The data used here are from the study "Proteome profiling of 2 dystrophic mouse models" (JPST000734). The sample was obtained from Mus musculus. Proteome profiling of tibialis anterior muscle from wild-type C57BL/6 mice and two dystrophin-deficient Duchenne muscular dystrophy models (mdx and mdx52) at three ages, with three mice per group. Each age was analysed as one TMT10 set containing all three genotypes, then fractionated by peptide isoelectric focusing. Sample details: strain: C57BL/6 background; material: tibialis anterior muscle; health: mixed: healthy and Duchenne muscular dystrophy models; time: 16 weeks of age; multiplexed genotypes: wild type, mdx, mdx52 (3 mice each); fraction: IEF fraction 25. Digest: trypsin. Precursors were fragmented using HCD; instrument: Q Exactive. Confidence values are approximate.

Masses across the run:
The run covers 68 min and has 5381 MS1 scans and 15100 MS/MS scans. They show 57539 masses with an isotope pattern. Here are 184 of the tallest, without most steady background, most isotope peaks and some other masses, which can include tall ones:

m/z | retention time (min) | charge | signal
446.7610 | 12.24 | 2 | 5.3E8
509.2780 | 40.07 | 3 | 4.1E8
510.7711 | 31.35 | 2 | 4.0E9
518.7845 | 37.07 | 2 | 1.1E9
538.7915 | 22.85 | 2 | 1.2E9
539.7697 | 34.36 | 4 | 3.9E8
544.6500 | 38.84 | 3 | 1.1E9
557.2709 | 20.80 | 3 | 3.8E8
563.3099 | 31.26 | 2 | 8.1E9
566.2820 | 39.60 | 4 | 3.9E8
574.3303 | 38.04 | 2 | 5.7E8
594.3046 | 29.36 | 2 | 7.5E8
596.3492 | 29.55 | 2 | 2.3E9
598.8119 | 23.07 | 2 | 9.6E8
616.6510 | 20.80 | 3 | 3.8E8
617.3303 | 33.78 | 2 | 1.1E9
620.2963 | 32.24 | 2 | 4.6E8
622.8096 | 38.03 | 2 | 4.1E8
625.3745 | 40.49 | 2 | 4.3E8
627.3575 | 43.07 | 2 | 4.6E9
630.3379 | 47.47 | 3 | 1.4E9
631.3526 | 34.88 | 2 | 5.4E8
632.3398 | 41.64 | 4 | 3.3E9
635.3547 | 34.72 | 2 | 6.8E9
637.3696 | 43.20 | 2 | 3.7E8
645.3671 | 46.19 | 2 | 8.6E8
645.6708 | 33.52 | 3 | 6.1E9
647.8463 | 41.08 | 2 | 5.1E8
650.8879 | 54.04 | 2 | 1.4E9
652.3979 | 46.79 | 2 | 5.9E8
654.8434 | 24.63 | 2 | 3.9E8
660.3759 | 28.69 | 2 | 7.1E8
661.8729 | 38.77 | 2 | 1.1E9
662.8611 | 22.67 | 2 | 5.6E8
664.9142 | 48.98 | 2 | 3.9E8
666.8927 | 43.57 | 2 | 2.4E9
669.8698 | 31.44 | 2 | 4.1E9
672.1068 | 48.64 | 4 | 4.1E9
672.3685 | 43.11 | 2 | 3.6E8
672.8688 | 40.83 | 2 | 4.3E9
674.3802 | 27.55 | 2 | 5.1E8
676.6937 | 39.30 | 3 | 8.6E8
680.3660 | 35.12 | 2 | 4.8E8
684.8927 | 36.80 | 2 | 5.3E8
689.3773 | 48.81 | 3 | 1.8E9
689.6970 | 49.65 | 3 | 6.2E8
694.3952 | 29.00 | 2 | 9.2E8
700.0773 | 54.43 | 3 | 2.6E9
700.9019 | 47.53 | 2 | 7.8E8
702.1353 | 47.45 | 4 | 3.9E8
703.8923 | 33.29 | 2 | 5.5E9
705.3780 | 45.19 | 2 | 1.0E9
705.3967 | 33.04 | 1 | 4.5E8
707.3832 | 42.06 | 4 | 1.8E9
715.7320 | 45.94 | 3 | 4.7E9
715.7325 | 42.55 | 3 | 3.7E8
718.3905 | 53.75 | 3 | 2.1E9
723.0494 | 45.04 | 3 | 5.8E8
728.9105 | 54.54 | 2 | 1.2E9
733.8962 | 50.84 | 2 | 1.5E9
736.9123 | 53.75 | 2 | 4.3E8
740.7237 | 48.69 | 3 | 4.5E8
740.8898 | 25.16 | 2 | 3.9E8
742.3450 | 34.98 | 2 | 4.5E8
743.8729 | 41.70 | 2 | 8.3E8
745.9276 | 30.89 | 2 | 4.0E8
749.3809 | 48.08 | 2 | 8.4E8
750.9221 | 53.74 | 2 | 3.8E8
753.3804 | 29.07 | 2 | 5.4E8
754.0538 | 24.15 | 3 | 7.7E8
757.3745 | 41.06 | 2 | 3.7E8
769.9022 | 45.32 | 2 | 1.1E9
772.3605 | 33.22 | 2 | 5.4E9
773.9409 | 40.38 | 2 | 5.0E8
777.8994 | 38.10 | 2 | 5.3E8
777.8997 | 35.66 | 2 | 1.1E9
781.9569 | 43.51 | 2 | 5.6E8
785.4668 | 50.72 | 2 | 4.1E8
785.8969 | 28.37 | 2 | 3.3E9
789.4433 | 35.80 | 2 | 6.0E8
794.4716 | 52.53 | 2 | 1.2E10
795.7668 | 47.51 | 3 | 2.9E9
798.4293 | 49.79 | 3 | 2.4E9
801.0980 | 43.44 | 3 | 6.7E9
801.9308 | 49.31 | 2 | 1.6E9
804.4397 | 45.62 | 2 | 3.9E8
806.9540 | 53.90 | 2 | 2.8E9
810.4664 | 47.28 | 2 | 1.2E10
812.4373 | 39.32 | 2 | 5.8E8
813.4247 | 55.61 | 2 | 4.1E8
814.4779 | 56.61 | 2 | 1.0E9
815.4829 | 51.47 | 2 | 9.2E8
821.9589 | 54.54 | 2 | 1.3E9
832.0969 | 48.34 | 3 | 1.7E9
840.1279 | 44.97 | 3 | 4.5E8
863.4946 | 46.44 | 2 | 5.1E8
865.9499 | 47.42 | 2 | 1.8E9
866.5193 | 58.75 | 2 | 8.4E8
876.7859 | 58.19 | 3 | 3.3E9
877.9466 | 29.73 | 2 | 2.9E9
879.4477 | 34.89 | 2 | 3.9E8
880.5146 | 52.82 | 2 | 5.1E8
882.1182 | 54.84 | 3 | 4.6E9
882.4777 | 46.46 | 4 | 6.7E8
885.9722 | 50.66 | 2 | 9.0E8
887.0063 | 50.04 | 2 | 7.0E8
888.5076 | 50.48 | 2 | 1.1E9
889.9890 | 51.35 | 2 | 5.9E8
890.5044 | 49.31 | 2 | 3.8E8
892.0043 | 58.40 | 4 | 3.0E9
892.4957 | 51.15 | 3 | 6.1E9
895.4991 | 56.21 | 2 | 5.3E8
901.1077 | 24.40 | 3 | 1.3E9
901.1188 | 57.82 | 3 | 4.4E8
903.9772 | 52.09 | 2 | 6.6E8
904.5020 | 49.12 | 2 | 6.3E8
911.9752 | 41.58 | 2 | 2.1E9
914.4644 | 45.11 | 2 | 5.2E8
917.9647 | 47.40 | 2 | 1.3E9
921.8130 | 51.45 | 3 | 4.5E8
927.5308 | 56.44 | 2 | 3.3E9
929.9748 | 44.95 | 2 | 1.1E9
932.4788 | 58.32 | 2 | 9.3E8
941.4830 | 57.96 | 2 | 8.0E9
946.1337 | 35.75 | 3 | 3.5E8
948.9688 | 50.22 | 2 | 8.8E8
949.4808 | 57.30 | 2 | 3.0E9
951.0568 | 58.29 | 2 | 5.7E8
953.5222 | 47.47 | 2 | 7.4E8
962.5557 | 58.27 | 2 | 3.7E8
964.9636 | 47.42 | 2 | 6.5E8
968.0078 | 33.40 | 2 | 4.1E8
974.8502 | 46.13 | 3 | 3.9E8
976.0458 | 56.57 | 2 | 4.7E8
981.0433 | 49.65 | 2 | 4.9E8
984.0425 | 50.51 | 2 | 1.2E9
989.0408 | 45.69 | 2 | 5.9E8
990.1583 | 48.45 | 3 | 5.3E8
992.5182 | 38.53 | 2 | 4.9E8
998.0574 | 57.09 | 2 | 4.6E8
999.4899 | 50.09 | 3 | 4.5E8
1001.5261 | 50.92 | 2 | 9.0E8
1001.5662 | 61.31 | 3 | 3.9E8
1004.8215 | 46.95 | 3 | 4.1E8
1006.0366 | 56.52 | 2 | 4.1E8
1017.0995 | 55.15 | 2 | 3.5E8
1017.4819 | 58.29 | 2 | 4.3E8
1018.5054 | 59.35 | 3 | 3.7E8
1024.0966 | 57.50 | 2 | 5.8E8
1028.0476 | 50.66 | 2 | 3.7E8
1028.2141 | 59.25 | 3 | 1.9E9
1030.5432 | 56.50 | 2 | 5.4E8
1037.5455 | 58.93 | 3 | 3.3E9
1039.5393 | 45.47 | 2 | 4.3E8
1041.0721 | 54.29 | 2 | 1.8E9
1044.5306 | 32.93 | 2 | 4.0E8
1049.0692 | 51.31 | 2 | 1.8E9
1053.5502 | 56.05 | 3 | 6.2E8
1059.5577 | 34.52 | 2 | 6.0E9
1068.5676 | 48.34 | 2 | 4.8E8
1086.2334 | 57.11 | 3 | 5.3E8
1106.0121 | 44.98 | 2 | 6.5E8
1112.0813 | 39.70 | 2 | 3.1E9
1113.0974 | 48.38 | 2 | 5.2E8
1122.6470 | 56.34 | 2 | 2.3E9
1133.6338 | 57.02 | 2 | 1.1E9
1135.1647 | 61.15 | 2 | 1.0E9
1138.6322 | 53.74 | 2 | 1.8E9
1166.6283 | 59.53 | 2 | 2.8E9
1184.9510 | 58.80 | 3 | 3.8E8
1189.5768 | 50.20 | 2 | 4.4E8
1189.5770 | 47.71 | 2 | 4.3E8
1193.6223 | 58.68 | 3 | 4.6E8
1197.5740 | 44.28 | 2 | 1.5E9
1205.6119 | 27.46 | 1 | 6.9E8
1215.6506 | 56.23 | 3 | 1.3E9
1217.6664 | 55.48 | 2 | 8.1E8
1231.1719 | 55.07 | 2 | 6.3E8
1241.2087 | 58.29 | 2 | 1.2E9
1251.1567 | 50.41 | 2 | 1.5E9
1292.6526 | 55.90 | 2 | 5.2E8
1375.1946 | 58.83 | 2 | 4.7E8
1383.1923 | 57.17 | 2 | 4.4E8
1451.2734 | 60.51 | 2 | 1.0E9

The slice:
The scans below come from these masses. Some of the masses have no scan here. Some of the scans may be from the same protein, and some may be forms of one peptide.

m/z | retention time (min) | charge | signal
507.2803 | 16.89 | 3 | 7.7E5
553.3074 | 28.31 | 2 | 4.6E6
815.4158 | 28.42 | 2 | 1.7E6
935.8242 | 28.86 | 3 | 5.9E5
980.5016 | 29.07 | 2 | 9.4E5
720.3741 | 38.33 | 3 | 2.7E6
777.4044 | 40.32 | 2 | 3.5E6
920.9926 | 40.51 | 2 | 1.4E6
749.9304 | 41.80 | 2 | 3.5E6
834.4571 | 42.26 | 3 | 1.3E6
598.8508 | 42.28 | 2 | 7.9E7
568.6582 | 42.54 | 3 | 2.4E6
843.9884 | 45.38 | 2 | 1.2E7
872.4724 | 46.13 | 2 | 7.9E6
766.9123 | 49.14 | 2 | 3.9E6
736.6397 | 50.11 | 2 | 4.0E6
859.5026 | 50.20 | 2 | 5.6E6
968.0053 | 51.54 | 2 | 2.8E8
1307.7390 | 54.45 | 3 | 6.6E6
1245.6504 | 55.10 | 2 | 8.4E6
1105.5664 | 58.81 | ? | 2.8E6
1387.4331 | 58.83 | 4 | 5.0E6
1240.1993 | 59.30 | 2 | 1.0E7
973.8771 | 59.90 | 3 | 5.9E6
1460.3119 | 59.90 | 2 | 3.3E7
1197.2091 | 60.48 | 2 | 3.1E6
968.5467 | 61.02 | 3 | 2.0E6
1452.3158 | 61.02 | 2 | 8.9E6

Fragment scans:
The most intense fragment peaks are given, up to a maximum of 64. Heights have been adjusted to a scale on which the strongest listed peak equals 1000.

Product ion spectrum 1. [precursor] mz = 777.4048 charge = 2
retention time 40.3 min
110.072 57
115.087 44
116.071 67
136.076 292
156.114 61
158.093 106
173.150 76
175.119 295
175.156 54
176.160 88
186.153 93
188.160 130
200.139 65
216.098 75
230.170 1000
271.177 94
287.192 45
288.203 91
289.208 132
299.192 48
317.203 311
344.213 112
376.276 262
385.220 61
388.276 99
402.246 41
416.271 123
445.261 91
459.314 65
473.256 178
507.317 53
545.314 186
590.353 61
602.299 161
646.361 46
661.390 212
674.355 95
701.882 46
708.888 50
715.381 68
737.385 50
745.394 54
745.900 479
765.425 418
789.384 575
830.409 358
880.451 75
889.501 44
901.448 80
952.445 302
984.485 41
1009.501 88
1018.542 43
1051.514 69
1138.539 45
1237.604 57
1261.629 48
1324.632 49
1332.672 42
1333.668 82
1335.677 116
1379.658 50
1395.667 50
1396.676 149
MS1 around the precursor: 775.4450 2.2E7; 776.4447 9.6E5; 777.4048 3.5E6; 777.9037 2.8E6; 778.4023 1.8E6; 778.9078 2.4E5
Marked peaks:
  136.076 imm Y
  158.093 y1-NH3
  175.119 y1
  216.098 int(TN)
  230.170 intact tag
  271.177 y2-NH3
  288.203 y2
  289.208 a1
  317.203 b1
  385.220 y3-NH3
  388.276 a2
  402.246 y3
  416.271 b2
  545.314 b3
  646.361 a4
  674.355 b4
  765.425 y6
  789.384 b5
  880.451 y7
  952.445 b6
  1009.501 y8
  1051.514 b7
  1138.539 y9
  1237.604 y10
Putative peptide: (+229.16)-SVEEDYVTNIR
Assignment confidence: 99%
Source protein: DnaJ homolog subfamily B member 14 (Dnajb14, Q149L6)

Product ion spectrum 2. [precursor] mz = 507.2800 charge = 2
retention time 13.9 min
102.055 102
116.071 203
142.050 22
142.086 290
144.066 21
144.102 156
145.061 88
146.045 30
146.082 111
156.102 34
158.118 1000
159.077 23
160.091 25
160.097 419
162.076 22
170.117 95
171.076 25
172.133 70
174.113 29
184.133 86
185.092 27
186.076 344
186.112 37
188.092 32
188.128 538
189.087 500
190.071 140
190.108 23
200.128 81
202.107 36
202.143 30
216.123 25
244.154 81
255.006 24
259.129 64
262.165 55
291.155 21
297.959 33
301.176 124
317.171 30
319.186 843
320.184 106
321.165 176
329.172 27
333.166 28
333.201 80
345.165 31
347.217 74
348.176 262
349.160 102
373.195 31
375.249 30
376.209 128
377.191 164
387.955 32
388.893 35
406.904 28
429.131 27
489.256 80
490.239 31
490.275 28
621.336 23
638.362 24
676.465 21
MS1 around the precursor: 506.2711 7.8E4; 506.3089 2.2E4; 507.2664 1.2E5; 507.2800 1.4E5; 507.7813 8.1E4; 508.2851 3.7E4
Marked peaks: nothing assigned
Putative peptide: no reliable match

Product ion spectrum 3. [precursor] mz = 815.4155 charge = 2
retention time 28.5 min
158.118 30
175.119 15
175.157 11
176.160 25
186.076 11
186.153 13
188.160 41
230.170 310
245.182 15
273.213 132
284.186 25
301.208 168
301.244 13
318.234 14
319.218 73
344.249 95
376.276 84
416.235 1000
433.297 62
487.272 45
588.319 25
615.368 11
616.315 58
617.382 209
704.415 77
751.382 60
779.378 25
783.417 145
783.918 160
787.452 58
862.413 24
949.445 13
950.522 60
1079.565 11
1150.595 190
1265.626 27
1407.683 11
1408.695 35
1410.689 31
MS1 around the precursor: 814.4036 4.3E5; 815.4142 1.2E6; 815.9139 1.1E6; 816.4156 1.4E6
Marked peaks:
  230.170 intact tag
  273.213 a1
  301.208 b1
  376.276 y1
  416.235 b2
  433.297 y2
  487.272 b3
  588.319 a4
  616.315 b4
  617.382 y4
  704.415 y5
  751.382 a5
  779.378 b5
  783.417 precursor-CH4SO^2
  783.918 precursor-CH4SO^2 M+1
  787.452 y6-CH4SO
  862.413 b6-CH4SO
  949.445 b7-CH4SO
  1079.565 y8-CH4SO
  1150.595 y9-CH4SO
  1265.626 y10-CH4SO
Putative peptide: (+229.16)-AN(+0.98)AEYM(+15.99)SPSGK(+229.16)
Assignment confidence: 99%
Source protein: Metaxin-2 (Mtx2, O88441)

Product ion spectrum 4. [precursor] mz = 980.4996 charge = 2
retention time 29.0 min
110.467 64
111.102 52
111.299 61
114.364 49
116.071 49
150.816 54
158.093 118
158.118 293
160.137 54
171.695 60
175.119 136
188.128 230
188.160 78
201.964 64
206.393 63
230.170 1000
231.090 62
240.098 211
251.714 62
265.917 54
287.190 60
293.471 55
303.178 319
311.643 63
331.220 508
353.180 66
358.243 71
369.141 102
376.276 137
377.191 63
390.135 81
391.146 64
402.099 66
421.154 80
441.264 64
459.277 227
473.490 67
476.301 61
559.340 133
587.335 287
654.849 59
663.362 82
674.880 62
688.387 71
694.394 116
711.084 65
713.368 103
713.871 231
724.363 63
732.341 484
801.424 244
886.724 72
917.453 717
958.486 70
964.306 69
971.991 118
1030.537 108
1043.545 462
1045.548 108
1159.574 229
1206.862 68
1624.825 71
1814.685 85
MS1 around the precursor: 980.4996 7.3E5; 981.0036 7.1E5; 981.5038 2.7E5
Marked peaks:
  158.093 y1-NH3
  175.119 y1
  230.170 intact tag
  303.178 y2
  331.220 b1
  441.264 b2-H2O
  459.277 b2
  559.340 a3
  587.335 b3
  688.387 b4
  801.424 y6
  917.453 b6
  971.991 precursor-NH3^2
  1030.537 b7
  1043.545 y8
  1159.574 b8
Putative peptide: (+229.16)-TQQTNDIELQQEQR
Assignment confidence: 99%
Source protein: Beta-mannosidase (Manba, Q8K2I4)

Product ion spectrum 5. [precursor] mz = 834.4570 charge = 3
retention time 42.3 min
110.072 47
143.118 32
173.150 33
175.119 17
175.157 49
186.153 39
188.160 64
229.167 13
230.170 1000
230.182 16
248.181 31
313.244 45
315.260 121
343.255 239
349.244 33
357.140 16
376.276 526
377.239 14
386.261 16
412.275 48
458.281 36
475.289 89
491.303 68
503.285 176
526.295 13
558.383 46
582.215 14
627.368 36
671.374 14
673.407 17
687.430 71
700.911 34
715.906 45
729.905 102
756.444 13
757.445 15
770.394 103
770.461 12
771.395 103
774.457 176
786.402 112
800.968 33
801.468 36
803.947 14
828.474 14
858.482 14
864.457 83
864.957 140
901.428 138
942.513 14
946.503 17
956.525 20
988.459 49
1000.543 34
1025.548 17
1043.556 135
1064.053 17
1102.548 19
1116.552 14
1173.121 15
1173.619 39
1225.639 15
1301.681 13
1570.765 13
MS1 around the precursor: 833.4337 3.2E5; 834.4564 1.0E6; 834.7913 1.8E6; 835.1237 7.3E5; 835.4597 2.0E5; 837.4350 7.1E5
Marked peaks:
  230.170 intact tag
  315.260 a1
  343.255 b1
  357.140 int(PGDS)
  376.276 y1
  475.289 a2
  491.303 y2
  503.285 b2
  558.383 int(SIK(+229.16))
  627.368 int(K(+229.16)PGD)
  671.374 b4
  673.407 int(DSIK(+229.16))
  687.430 y4
  700.911 y9^2
  729.905 b9^2
  756.444 y5-H2O
  774.457 y5
  786.402 b5
  800.968 y11^2
  801.468 y11^2 M+1
  858.482 y12^2
  864.457 b12^2
  864.957 b12^2 M+1
  901.428 b6
  942.513 y14-H2O^2
  946.503 y7
  988.459 b7
  1025.548 y8-H2O
  1043.556 y8
Putative peptide: (+229.16)-LC(+57.02)PADDSIK(+229.16)PGDSPVDK(+229.16)
Assignment confidence: 99%
Source protein: UPF3 regulator of nonsense transcripts homolog B (yeast) (Upf3b, Q3ULL6)

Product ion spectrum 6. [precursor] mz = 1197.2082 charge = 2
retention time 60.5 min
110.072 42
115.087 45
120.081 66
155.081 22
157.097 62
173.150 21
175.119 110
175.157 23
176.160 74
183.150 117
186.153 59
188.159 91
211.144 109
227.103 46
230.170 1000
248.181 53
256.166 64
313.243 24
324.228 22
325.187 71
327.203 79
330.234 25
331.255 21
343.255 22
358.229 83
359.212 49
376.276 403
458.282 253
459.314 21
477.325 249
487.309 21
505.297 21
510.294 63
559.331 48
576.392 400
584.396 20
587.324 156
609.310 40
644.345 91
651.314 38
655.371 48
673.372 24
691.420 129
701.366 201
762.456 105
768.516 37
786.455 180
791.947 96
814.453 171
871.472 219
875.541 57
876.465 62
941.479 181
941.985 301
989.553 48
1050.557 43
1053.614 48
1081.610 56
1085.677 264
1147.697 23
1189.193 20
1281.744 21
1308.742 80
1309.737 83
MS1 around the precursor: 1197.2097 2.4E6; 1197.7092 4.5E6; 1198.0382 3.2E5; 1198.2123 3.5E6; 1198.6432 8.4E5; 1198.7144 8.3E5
Marked peaks:
  155.081 int(GP)
  183.150 int(PL-CO)
  211.144 int(PL)
  230.170 intact tag
  324.228 int(IPL)
  325.187 int(PLN)
  376.276 y1
  458.282 b1
  459.314 y2-H2O
  477.325 y2
  510.294 int(PLLAD)
  559.331 a2
  576.392 y3
  587.324 b2
  644.345 b3
  673.372 a4
  691.420 y4
  701.366 b4
  762.456 y5
  786.455 a5
  814.453 b5
  871.472 b6
  875.541 y6
  1053.614 a8
  1081.610 b8
  1085.677 y8
  1308.742 b10
  1309.737 b10 M+1
Putative peptide: (+229.16)-K(+100.02)EGGLGPLNIPLLADVTK(+229.16)
Assignment confidence: 90%
Source protein: Peroxiredoxin-2 (Prdx2, Q61171)

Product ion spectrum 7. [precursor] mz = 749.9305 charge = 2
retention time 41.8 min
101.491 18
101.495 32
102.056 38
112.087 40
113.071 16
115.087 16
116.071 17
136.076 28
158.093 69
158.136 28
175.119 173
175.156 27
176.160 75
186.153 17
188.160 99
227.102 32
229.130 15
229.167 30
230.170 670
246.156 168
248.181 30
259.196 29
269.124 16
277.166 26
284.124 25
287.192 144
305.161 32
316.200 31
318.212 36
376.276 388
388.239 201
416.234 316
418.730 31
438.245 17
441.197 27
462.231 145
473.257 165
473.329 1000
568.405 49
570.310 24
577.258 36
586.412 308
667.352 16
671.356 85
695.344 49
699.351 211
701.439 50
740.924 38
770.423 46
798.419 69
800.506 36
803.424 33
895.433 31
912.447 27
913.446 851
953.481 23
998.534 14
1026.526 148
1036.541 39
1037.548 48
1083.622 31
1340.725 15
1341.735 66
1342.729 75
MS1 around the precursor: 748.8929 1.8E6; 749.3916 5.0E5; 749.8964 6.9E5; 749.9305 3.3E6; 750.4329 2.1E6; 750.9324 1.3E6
Marked peaks:
  102.056 imm E
  227.102 int(PE)
  230.170 intact tag
  259.196 a1
  284.124 int(EGP)
  287.192 b1
  376.276 y1
  388.239 a2
  416.234 b2
  441.197 int(PEVD)
  473.257 b3
  473.329 y2
  568.405 y3-H2O
  570.310 b4
  586.412 y3
  671.356 a5
  699.351 b5
  701.439 y4
  740.924 precursor-H2O^2
  770.423 a6
  798.419 b6
  800.506 y5
  895.433 b7-H2O
  913.446 b7
  998.534 a8
  1026.526 b8
  1083.622 y8
Putative peptide: (+229.16)-GEGPEVDIPK(+229.16)
Assignment confidence: 99%
Source protein: AHNAK nucleoprotein (Ahnak, E9Q616)

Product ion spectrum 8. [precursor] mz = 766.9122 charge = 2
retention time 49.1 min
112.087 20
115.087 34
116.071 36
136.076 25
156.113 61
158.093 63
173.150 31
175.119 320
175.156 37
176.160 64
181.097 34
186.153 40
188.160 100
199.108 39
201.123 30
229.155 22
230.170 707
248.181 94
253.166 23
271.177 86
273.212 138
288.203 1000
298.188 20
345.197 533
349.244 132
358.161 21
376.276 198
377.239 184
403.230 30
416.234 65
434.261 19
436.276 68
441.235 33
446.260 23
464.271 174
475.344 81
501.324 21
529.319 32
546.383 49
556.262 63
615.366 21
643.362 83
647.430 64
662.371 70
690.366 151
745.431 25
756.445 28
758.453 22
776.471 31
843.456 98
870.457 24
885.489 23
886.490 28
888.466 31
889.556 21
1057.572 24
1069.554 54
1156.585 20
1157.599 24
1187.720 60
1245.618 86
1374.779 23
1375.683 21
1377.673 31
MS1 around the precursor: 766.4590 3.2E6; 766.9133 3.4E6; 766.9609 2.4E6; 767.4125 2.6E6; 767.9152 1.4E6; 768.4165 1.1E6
Marked peaks:
  112.087 imm R-NH3
  158.093 y1-NH3
  175.119 y1
  181.097 int(PT-H2O)
  199.108 int(PT)
  230.170 intact tag
  271.177 y2-NH3
  288.203 y2
  349.244 a1
  358.161 int(LED)
  377.239 b1
  403.230 y3
  436.276 a2
  441.235 int(EPTL)
  446.260 b2-H2O
  464.271 b2
  556.262 int(PTLED)
  662.371 a4
  690.366 b4
  843.456 y7
  870.457 b6-H2O
  888.466 b6
  1069.554 y9
  1156.585 y10
  1245.618 b9
Putative peptide: (+229.16)-FSPEPTLEDIR
Assignment confidence: 99%
Source protein: dCTP pyrophosphatase 1 (Dctpp1, Q9QY93)
Probably co-isolated: (+229.16)-DALNIETAVK(+229.16), 2+, precursor 766.46. Ions: y1 376.276, b2 416.234, y2 475.344, b3 529.319, y3 546.383, b4 643.362, y4 647.430, b5 756.445, y5 776.471, b6 885.489, y6 889.556, b8 1057.572, y9 1187.720

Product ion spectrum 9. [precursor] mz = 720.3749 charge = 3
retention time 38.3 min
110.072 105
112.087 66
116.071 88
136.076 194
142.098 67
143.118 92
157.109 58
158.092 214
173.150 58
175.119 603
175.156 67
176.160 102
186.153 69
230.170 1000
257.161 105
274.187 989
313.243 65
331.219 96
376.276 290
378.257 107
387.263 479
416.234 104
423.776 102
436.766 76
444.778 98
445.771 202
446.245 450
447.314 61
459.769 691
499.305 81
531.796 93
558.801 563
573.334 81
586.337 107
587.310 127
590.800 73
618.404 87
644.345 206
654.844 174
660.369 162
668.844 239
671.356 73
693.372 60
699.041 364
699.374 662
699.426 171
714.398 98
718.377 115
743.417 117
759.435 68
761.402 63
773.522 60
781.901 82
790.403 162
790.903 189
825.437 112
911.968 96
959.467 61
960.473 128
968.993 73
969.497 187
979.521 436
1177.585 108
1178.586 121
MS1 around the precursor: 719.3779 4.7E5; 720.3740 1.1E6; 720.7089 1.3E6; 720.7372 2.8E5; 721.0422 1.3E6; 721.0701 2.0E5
Marked peaks:
  112.087 imm R-NH3
  136.076 imm Y
  157.109 y1-H2O
  158.092 y1-NH3
  175.119 y1
  230.170 intact tag
  257.161 y2-NH3
  274.187 y2
  331.219 b1
  446.245 b2
  459.769 b4^2
  573.334 y5
  590.800 b6^2
  660.369 y6
  699.041 precursor-CH4SO^3
  699.374 precursor-CH4SO^3 M+1
  759.435 y7
  979.521 y9
  1177.585 y11-CH4SO
  1178.586 y11-CH4SO M+1
Putative peptide: (+229.16)-TDK(+229.16)DM(+15.99)DGYVSGLEVR
Assignment confidence: 99%
Source protein: Epidermal growth factor receptor substrate 15 (Eps15, P42567)

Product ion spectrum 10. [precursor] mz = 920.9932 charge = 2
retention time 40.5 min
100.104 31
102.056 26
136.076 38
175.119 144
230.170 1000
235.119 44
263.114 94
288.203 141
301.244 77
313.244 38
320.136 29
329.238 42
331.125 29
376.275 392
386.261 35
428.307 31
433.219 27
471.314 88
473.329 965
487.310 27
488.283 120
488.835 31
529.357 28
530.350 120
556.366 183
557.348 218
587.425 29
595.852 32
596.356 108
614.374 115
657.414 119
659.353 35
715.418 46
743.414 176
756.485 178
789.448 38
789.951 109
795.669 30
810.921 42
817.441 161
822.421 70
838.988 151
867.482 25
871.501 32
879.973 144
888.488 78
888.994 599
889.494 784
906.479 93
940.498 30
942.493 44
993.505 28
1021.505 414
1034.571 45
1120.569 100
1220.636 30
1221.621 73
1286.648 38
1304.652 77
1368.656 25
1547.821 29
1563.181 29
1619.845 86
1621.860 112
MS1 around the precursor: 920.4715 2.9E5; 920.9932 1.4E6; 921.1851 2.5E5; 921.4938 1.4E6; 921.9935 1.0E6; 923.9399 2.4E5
Marked peaks:
  102.056 imm E
  136.076 imm Y
  230.170 intact tag
  301.244 a1
  329.238 b1
  376.275 y1
  473.329 y2
  529.357 a2
  556.366 y3-CH4SO
  557.348 b2
  596.356 b3-H2O
  614.374 b3
  657.414 y4-CH4SO
  715.418 a4
  743.414 b4
  756.485 y5-CH4SO
  888.994 precursor-CH4SO^2
  889.494 precursor-CH4SO^2 M+1
  906.479 b5
  993.505 a6
  1021.505 b6
  1034.571 y7-CH4SO
  1120.569 b7
  1220.636 y9-CH4SO
  1221.621 b8
  1304.652 b9-CH4SO
  1368.656 b9
Putative peptide: (+229.16)-VK(+100.02)GEYDVTM(+15.99)PK(+229.16)
Assignment confidence: 90%
Source protein: AHNAK nucleoprotein (Ahnak, E9Q616)

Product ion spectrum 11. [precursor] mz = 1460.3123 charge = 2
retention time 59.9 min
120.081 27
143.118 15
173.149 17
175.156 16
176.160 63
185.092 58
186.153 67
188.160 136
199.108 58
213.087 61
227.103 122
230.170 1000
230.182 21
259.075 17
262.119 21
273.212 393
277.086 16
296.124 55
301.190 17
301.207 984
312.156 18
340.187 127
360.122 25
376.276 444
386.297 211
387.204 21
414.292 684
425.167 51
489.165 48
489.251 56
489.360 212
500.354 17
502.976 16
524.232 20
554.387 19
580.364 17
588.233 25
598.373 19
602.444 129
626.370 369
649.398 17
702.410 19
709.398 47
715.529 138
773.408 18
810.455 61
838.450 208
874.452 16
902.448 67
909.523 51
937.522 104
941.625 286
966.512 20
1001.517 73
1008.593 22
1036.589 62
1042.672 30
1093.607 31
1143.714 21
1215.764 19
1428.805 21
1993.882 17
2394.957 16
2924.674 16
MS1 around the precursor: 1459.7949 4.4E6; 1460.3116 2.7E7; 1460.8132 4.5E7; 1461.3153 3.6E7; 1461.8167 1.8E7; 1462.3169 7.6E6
Marked peaks:
  120.081 imm F
  185.092 int(PD-CO)
  199.108 int(TP)
  213.087 int(PD)
  227.103 int(PE)
  230.170 intact tag
  259.075 int(M(+15.99)E-H2O)
  262.119 int(NF)
  273.212 a1
  277.086 int(M(+15.99)E)
  301.207 b1
  340.187 int(PEL)
  360.122 int(PDM(+15.99))
  376.276 y1
  386.297 a2
  414.292 b2
  489.165 int(PDM(+15.99)E)
  489.360 y2
  588.233 int(PDM(+15.99)EV)
  598.373 a4
  602.444 y3
  626.370 b4
  715.529 y4
  773.408 b5
  838.450 b6-CH4SO
  874.452 a6
  902.448 b6
  937.522 b7-CH4SO
  941.625 y6
  1001.517 b7
  1036.589 b8-CH4SO
  1042.672 y7
  1093.607 b9-CH4SO
  1143.714 y8
Putative peptide: (+229.16)-ALPDM(+15.99)EVVGLNFSSATTPELLLK(+229.16)
Assignment confidence: 99%
Source protein: Cytoplasmic dynein 1 heavy chain 1 (Dync1h1, Q9JHU4)

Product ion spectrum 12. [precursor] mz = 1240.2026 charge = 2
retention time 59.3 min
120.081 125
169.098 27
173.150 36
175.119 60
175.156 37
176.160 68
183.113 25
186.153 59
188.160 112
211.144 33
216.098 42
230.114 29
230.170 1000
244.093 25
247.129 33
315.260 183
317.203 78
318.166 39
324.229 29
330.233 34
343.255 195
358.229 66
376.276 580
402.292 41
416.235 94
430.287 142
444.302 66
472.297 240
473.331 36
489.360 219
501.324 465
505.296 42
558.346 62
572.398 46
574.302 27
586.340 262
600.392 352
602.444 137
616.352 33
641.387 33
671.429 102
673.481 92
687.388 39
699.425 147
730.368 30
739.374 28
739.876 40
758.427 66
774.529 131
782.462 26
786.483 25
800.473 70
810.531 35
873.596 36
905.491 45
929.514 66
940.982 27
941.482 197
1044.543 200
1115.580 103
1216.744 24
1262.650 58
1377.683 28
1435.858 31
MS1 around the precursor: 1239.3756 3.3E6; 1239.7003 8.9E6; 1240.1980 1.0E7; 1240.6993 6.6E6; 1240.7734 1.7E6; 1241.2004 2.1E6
Marked peaks:
  120.081 imm F
  216.098 int(NT)
  230.114 int(TQ)
  230.170 intact tag
  244.093 int(EN)
  315.260 a1
  343.255 b1
  376.276 y1
  444.302 a2
  472.297 b2
  489.360 y2
  558.346 a3
  586.340 b3
  602.444 y3
  671.429 a4
  673.481 y4
  699.425 b4
  774.529 y5
  782.462 b5-H2O
  800.473 b5
  873.596 y6
  929.514 b6
  1044.543 b7
  1115.580 b8
  1216.744 y9
  1262.650 b9
Putative peptide: (+229.16)-IENLTEDAFNTQVTALIK(+229.16) with an M+1 precursor
Assignment confidence: 99%
Source protein: Nardilysin (Nrdc, Q8BHG1)

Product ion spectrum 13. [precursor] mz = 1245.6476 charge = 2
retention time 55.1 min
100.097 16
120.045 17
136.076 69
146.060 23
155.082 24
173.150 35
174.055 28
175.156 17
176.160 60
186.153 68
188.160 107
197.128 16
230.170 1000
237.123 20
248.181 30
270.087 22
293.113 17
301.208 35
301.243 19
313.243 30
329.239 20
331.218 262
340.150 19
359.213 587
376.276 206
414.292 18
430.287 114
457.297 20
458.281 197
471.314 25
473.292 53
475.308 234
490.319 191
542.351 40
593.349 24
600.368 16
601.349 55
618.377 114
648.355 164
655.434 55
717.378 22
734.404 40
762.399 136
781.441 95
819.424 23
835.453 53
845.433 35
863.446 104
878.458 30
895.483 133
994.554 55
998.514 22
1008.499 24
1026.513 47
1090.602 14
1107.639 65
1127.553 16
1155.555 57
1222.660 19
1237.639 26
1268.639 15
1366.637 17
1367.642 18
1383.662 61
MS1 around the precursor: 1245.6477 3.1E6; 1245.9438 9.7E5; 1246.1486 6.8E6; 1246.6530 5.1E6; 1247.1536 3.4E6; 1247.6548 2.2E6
Marked peaks:
  136.076 imm Y
  230.170 intact tag
  293.113 int(YE)
  331.218 a1
  359.213 b1
  376.276 y1
  430.287 a2
  458.281 b2
  473.292 y2-NH3
  490.319 y2
  600.368 y3-H2O
  601.349 y3-NH3
  618.377 y3
  648.355 b3
  734.404 a4
  762.399 b4
  781.441 y4
  835.453 a5
  845.433 b5-H2O
  863.446 b5
  878.458 y5-NH3
  895.483 y5
  994.554 y6
  998.514 a6
  1008.499 b6-H2O
  1026.513 b6
  1090.602 y7-NH3
  1107.639 y7
  1127.553 a7
  1155.555 b7
  1222.660 y8
  1268.639 b8
  1366.637 b9-NH3
  1367.642 b9-NH3 M+1
  1383.662 b9
Putative peptide: (+229.16)-EVW(+3.99)NTYELDLVNYQNK(+229.16)
Assignment confidence: 90%
Source protein: Cytoplasmic dynein 1 heavy chain 1 (Dync1h1, Q9JHU4)

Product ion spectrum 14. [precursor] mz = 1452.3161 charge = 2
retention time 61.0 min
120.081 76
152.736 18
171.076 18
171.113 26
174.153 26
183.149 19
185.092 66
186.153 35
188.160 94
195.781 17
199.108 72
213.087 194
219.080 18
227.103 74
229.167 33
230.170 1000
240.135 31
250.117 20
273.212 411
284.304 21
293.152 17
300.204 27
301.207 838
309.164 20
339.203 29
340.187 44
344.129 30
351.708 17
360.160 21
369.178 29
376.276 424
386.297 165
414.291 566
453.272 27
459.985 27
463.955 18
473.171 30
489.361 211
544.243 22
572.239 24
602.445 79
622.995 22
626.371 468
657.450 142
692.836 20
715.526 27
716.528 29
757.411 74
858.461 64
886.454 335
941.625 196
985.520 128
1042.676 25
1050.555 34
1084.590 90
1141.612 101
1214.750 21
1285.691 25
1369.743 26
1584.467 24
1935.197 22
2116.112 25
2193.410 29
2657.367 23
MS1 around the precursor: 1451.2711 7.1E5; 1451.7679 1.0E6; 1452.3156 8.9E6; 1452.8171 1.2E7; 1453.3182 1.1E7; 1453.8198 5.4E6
Relative to scan 11, this peptide measures about 15.99 Da lighter. Shared peaks include scan 11's b2, b4, y1, y2, y3, y4, y6 and y7. Moved by the same mass: that scan's b5 to 757.411, b6 to 886.454, b7 to 985.520.
Marked peaks:
  120.081 imm F
  171.113 int(GL)
  185.092 int(PD-CO)
  199.108 int(TP)
  213.087 int(PD)
  227.103 int(PE)
  230.170 intact tag
  273.212 a1
  301.207 b1
  340.187 int(PEL)
  344.129 int(PDM)
  360.160 int(MEV)
  376.276 y1
  386.297 a2
  414.291 b2
  453.272 int(PELL)
  473.171 int(PDME)
  489.361 y2
  572.239 int(PDMEV)
  602.445 y3
  626.371 b4
  715.526 y4
  757.411 b5
  858.461 a6
  886.454 b6
  941.625 y6
  985.520 b7
  1042.676 y7
  1084.590 b8
  1141.612 b9
  1214.750 y9
Putative peptide: (+229.16)-ALPDMEVVGLNFSSATTPELLLK(+229.16)
Assignment confidence: 99%
Source protein: Cytoplasmic dynein 1 heavy chain 1 (Dync1h1, Q9JHU4)

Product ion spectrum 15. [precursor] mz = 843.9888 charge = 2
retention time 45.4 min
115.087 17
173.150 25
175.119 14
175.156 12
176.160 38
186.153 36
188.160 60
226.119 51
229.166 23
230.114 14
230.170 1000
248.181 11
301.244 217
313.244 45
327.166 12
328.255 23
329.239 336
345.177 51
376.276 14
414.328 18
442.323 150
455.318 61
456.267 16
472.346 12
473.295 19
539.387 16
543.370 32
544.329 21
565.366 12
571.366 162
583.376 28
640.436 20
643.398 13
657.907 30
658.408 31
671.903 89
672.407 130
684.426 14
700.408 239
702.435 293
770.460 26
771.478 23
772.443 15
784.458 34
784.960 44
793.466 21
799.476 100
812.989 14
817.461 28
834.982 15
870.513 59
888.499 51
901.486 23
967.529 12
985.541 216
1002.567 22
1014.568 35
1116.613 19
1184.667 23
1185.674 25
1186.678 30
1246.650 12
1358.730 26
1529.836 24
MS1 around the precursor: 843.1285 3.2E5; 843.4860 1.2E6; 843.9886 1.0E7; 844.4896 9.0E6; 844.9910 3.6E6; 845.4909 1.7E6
Marked peaks:
  226.119 int(PQ)
  230.114 y2-H2O
  230.170 intact tag
  301.244 a1
  327.166 y3-H2O
  329.239 b1
  345.177 y3
  414.328 a2
  442.323 b2
  455.318 int(K(+229.16)P)
  473.295 int(DK(+229.16))
  543.370 a3
  544.329 int(ADK(+229.16))
  571.366 b3
  583.376 int(K(+229.16)PQ)
  643.398 int(VADK(+229.16))
  671.903 b8^2
  672.407 b8^2 M+1
  684.426 y4-H2O
  700.408 b4
  702.435 y4
  771.478 a5
  784.458 b10^2
  784.960 b10^2 M+1
  799.476 b5
  817.461 y5
  834.982 precursor-H2O^2
  870.513 b6
  888.499 y6
  967.529 b7-H2O
  985.541 b7
  1116.613 y8
  1358.730 y10
Putative peptide: (+229.16)-VLEEVADK(+229.16)PQT
Assignment confidence: 99%
Source protein: Tripartite motif-containing protein 72 (Trim72, Q1XH17)

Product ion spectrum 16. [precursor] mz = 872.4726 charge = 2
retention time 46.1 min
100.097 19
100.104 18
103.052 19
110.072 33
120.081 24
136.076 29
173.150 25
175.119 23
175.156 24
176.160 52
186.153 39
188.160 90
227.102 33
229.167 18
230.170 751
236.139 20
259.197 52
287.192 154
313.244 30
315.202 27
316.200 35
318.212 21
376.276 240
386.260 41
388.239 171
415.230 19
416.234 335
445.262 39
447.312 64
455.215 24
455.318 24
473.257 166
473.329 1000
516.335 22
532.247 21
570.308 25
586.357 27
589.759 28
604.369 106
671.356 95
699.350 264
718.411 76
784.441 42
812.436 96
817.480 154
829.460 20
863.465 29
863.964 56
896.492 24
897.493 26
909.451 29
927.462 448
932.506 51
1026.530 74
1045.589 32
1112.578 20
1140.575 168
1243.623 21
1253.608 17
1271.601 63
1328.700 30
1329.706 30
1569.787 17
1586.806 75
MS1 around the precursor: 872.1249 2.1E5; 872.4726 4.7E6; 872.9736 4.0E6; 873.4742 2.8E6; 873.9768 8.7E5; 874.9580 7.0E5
Marked peaks:
  227.102 int(PE)
  230.170 intact tag
  259.197 a1
  287.192 b1
  376.276 y1
  388.239 a2
  416.234 b2
  445.262 a3
  455.215 int(PELD)
  455.318 y2-H2O
  473.257 b3
  473.329 y2
  570.308 b4
  586.357 y3-H2O
  604.369 y3
  671.356 a5
  699.350 b5
  718.411 y4
  784.441 a6
  812.436 b6
  817.480 y5
  863.465 precursor-H2O^2
  863.964 precursor-NH3^2
  909.451 b7-H2O
  927.462 b7
  932.506 y6
  1026.530 b8
  1045.589 y7
  1112.578 a9
  1140.575 b9
  1253.608 b10-H2O
  1328.700 y10
  1329.706 y10 M+1
Putative peptide: (+229.16)-GEGPELDVNMPK(+229.16)
Assignment confidence: 99%
Source protein: AHNAK nucleoprotein (Ahnak, E9Q616)

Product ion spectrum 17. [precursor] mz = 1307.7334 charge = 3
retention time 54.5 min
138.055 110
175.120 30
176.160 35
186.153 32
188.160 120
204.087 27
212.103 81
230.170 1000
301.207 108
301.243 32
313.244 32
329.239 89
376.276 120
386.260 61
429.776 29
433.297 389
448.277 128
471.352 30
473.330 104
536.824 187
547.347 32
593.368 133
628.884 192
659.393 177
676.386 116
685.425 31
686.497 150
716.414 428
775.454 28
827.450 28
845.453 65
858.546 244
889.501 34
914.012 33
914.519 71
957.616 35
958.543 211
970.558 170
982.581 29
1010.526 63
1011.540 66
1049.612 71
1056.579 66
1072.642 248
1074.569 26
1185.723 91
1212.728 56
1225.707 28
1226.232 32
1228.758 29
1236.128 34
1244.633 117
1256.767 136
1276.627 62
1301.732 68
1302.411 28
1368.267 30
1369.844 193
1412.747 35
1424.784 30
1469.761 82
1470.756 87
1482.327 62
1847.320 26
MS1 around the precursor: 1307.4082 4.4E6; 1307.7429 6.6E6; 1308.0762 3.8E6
Marked peaks:
  230.170 intact tag
  301.243 a1
  329.239 b1
  376.276 y1
  429.776 b4^2
  433.297 y2
  471.352 int(LK(+229.16))
  536.824 b6^2
  593.368 b7^2
  628.884 b8^2
  659.393 y4
  685.425 b9^2
  686.497 b2
  716.414 y5
  827.450 y6-H2O
  845.453 y6
  858.546 b4
  914.012 y13^2
  914.519 y13^2 M+1
  957.616 b5
  958.543 y7
  970.558 y14^2
  1056.579 y16^2
  1072.642 b6
  1185.723 b7
  1228.758 a8
  1256.767 b8
  1301.732 precursor-H2O^3
  1368.267 b20^2
  1369.844 b9
  1412.747 y11
  1469.761 y12
  1470.756 y12 M+1
  1482.327 b22^2
Putative peptide: (+229.16)-VK(+229.16)GDVDLALPN(+0.98)VEGDLK(+229.16)GPEIDIEGPEGK(+229.16)
Assignment confidence: 80%
Competing matches: (+229.16)-VK(+229.16)GDVDLALPNVEGDLK(+229.16)GPEIDIEGPEGK(+229.16) with an M+1 precursor [10%]
The extra dalton could be deamidation or an isotope peak.
Source protein: AHNAK nucleoprotein (Ahnak, E9Q616)

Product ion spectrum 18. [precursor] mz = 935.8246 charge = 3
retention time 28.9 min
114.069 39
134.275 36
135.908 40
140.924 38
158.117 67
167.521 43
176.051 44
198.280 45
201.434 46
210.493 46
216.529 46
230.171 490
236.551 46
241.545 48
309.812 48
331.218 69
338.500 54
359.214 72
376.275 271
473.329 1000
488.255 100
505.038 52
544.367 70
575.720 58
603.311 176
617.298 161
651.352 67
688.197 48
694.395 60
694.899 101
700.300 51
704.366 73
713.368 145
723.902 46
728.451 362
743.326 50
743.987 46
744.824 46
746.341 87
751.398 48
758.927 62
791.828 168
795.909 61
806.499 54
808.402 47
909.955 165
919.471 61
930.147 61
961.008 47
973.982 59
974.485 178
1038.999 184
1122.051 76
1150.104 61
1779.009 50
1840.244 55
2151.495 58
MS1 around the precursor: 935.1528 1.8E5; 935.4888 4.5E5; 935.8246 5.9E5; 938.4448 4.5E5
Marked peaks:
  230.171 intact tag
  331.218 a1
  359.214 b1
  376.275 y1
  473.329 y2
  488.255 b2
  544.367 y3
  617.298 b3
  651.352 b7^2
  728.451 y5
  746.341 b4
  751.398 b9^2
  909.955 b12^2
  973.982 b13^2
  974.485 b13^2 M+1
Putative peptide: (+229.16)-EEEETPK(+229.16)AESTEQEPSAPK(+229.16) with an M+2 precursor
Assignment confidence: 98%
Source protein: Cleavage and polyadenylation specificity factor subunit 1 (Cpsf1, Q9EPU4)

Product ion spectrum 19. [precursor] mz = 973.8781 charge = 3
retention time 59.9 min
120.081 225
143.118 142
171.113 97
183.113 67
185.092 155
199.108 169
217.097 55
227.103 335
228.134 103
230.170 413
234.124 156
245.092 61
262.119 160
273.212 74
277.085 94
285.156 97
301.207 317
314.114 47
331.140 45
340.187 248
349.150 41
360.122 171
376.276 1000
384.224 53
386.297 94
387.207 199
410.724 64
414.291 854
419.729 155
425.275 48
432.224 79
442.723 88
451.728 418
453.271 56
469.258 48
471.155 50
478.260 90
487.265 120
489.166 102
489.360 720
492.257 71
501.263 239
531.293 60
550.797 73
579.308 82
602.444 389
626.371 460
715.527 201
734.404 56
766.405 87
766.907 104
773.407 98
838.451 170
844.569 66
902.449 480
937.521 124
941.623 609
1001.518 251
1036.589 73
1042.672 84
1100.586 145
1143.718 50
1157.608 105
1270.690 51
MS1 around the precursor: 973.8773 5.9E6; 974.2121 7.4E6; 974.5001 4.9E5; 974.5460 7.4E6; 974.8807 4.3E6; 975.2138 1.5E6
The same neutral mass as scan 11, in a different charge state and at about the same time. Recurring here: that scan's b7, y1, y2, y3, y4, y6, y7 and y8.
Marked peaks:
  120.081 imm F
  143.118 int(GL-CO)
  171.113 int(GL)
  199.108 int(TP)
  227.103 int(PE)
  228.134 int(LN)
  230.170 intact tag
  234.124 int(NF-CO)
  262.119 int(NF)
  273.212 a1
  277.085 int(M(+15.99)E)
  285.156 int(GLN)
  301.207 b1
  331.140 int(NFS-H2O)
  340.187 int(PEL)
  349.150 int(NFS)
  360.122 int(PDM(+15.99))
  376.276 y1
  384.224 int(VGLN)
  386.297 a2
  414.291 b2
  432.224 int(GLNF)
  453.271 int(PELL)
  489.166 int(PDM(+15.99)E)
  489.360 y2
  602.444 y3
  626.371 b4
  715.527 y4
  773.407 b5
  838.451 b6-CH4SO
  844.569 y5
  902.449 b6
  937.521 b7-CH4SO
  941.623 y6
  1001.518 b7
  1036.589 b8-CH4SO
  1042.672 y7
  1100.586 b8
  1143.718 y8
  1157.608 b9
  1270.690 b10
Putative peptide: (+229.16)-ALPDM(+15.99)EVVGLNFSSATTPELLLK(+229.16)
Assignment confidence: 99%
Source protein: Cytoplasmic dynein 1 heavy chain 1 (Dync1h1, Q9JHU4)

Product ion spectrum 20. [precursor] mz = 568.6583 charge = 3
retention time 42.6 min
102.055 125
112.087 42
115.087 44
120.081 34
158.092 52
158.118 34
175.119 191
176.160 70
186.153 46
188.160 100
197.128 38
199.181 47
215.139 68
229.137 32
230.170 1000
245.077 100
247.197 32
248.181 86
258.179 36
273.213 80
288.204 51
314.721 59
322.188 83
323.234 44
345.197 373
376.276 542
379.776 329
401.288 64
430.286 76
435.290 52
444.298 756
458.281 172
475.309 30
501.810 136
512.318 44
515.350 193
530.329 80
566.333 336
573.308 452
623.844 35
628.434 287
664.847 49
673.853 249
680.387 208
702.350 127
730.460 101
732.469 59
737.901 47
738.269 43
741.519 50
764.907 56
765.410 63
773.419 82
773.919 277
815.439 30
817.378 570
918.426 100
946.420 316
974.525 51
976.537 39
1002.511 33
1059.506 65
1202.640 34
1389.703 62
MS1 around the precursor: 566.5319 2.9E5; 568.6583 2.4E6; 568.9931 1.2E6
Marked peaks:
  102.055 imm E
  112.087 imm R-NH3
  230.170 intact tag
  258.179 y2-NH3^2
  314.721 y3-NH3^2
  323.234 y3^2
  345.197 b1
  376.276 y1
  501.810 y6^2
  515.350 y2-NH3
  566.333 y7^2
  573.308 b3
  628.434 y3-NH3
  664.847 b9^2
  680.387 y9^2
  702.350 b4
  815.439 b5
  1059.506 b7
Putative peptide: (+229.16)-DVEELDEIRK(+229.16)
Assignment confidence: 85%
Source protein: Transcription elongation factor A protein-like 9 (Tceal9, Q9DD24)

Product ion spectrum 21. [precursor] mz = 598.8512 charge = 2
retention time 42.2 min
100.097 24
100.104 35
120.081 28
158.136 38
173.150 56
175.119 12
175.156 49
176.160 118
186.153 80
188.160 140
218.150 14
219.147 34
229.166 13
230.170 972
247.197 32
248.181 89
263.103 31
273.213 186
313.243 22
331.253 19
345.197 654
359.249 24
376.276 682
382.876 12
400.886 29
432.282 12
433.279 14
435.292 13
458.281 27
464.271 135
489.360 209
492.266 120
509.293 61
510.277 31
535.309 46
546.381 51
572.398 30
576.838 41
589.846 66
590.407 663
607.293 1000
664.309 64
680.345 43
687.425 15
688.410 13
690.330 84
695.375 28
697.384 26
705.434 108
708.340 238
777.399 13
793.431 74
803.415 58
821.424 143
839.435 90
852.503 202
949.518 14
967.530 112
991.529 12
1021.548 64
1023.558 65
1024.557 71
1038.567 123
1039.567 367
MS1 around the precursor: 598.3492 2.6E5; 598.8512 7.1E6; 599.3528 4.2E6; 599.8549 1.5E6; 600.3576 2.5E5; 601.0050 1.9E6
Marked peaks: nothing assigned
Putative peptide: no reliable match

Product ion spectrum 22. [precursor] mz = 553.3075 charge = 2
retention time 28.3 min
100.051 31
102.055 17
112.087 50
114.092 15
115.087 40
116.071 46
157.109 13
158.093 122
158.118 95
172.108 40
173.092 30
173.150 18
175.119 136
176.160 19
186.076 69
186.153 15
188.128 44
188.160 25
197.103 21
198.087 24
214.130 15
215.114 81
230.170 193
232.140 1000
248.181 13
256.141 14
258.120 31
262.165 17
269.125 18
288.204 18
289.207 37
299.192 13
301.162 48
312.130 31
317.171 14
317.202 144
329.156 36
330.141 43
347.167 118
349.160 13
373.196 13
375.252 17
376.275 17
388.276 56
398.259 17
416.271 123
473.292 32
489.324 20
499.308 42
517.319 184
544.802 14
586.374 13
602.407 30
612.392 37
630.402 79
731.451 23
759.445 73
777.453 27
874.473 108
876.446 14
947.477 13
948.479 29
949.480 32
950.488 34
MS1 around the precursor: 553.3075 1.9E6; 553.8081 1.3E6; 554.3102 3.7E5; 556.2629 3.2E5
Marked peaks:
  102.055 imm E
  112.087 imm R-NH3
  157.109 y1-H2O
  158.093 y1-NH3
  175.119 y1
  214.130 y2-H2O
  215.114 y2-NH3
  230.170 intact tag
  232.140 y2
  289.207 a1
  317.202 b1
  329.156 y3-H2O
  330.141 y3-NH3
  347.167 y3
  388.276 a2
  398.259 b2-H2O
  416.271 b2
  489.324 a3
  499.308 b3-H2O
  517.319 b3
  602.407 a4
  612.392 b4-H2O
  630.402 b4
  731.451 a5
  759.445 b5
  874.473 b6
Putative peptide: (+229.16)-SVTLEDGR
Assignment confidence: 99%
Source protein: NADP-dependent malic enzyme, mitochondrial (Me3, Q8BMF3)

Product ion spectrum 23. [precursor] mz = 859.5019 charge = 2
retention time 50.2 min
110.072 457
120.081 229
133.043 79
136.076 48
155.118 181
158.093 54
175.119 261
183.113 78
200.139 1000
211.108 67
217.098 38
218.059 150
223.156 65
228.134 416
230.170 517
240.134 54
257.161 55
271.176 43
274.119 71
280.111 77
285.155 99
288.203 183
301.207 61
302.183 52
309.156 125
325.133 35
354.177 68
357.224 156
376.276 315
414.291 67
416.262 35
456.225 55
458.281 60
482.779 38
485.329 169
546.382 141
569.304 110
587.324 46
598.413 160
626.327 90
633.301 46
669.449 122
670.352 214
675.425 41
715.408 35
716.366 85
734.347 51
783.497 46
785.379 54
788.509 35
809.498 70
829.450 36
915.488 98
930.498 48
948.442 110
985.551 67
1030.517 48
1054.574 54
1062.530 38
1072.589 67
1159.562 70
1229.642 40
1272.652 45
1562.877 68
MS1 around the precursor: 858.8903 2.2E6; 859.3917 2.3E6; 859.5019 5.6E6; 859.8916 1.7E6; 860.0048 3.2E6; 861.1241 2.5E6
Marked peaks:
  110.072 imm H
  120.081 imm F
  230.170 intact tag
  376.276 y1
  675.425 y3
  716.366 b4
  788.509 y4
  829.450 b5
  930.498 b6
Putative peptide: (+229.16)-FSHDLTLE(+14.02)RK(+229.16)
Assignment confidence: 25%
Competing matches: (+229.16)-AK(+229.16)ERLDEELR with an M+1 precursor [10%]; (+229.16)-FSHDLTLER(+14.02)K(+229.16) [5%]
Source protein: Zinc finger CCCH domain-containing protein 15 (Zc3h15, Q3TIV5), if the peptide is right

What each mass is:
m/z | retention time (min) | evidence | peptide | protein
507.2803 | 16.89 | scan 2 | unassigned | -
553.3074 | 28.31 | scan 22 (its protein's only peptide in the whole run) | (+229.16)-SVTLEDGR | Me3 (rests on one peptide)
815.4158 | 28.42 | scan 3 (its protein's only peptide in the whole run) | (+229.16)-AN(+0.98)AEYM(+15.99)SPSGK(+229.16) | Mtx2 (rests on one peptide)
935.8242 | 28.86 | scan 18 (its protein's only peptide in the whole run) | (+229.16)-EEEETPK(+229.16)AESTEQEPSAPK(+229.16) with an M+2 precursor | Cpsf1 (rests on one peptide)
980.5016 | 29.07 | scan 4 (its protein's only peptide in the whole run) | (+229.16)-TQQTNDIELQQEQR | Manba (rests on one peptide)
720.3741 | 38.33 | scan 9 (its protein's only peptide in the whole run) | (+229.16)-TDK(+229.16)DM(+15.99)DGYVSGLEVR | Eps15 (rests on one peptide)
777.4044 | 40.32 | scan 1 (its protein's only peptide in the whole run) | (+229.16)-SVEEDYVTNIR | Dnajb14 (rests on one peptide)
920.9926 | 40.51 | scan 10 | (+229.16)-VK(+100.02)GEYDVTM(+15.99)PK(+229.16) | Ahnak
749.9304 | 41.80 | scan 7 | (+229.16)-GEGPEVDIPK(+229.16) | Ahnak
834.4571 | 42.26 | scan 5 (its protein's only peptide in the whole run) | (+229.16)-LC(+57.02)PADDSIK(+229.16)PGDSPVDK(+229.16) | Upf3b (rests on one peptide)
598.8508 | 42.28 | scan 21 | unassigned | -
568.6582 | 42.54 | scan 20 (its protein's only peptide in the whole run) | (+229.16)-DVEELDEIRK(+229.16) | Tceal9 (rests on one peptide)
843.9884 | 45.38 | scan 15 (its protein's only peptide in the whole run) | (+229.16)-VLEEVADK(+229.16)PQT | Trim72 (rests on one peptide)
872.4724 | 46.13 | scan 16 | (+229.16)-GEGPELDVNMPK(+229.16) | Ahnak
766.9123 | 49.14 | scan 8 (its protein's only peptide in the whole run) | (+229.16)-FSPEPTLEDIR | Dctpp1 (rests on one peptide)
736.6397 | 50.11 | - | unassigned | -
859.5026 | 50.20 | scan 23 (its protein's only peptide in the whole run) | (+229.16)-FSHDLTLE(+14.02)RK(+229.16) (only a guess) | Zc3h15, if the peptide is right (rests on one peptide)
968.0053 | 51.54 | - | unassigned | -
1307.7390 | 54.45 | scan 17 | (+229.16)-VK(+229.16)GDVDLALPN(+0.98)VEGDLK(+229.16)GPEIDIEGPEGK(+229.16) (uncertain) | Ahnak
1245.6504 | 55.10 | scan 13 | (+229.16)-EVW(+3.99)NTYELDLVNYQNK(+229.16) | Dync1h1
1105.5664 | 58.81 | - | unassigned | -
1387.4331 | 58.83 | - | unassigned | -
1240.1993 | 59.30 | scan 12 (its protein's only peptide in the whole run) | (+229.16)-IENLTEDAFNTQVTALIK(+229.16) with an M+1 precursor | Nrdc (rests on one peptide)
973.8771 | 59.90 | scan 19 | (+229.16)-ALPDM(+15.99)EVVGLNFSSATTPELLLK(+229.16) | Dync1h1
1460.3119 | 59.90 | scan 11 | (+229.16)-ALPDM(+15.99)EVVGLNFSSATTPELLLK(+229.16) | Dync1h1
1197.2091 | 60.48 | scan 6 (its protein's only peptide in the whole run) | (+229.16)-K(+100.02)EGGLGPLNIPLLADVTK(+229.16) | Prdx2 (rests on one peptide)
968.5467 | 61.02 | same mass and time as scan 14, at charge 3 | (+229.16)-ALPDMEVVGLNFSSATTPELLLK(+229.16) | Dync1h1
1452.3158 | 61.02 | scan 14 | (+229.16)-ALPDMEVVGLNFSSATTPELLLK(+229.16) | Dync1h1

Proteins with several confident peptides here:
- Scans 7, 10, 16 and 17: 4 peptides of AHNAK nucleoprotein (Ahnak, E9Q616). These scans cover residues 959-969, 1012-1023, 1520-1529 and 4251-4279 of its 5656 residues.
- Scans 11, 13, 14 and 19: 2 peptides of Cytoplasmic dynein 1 heavy chain 1 (Dync1h1, Q9JHU4). These scans cover residues 1466-1481 and 2609-2631 of its 4644 residues.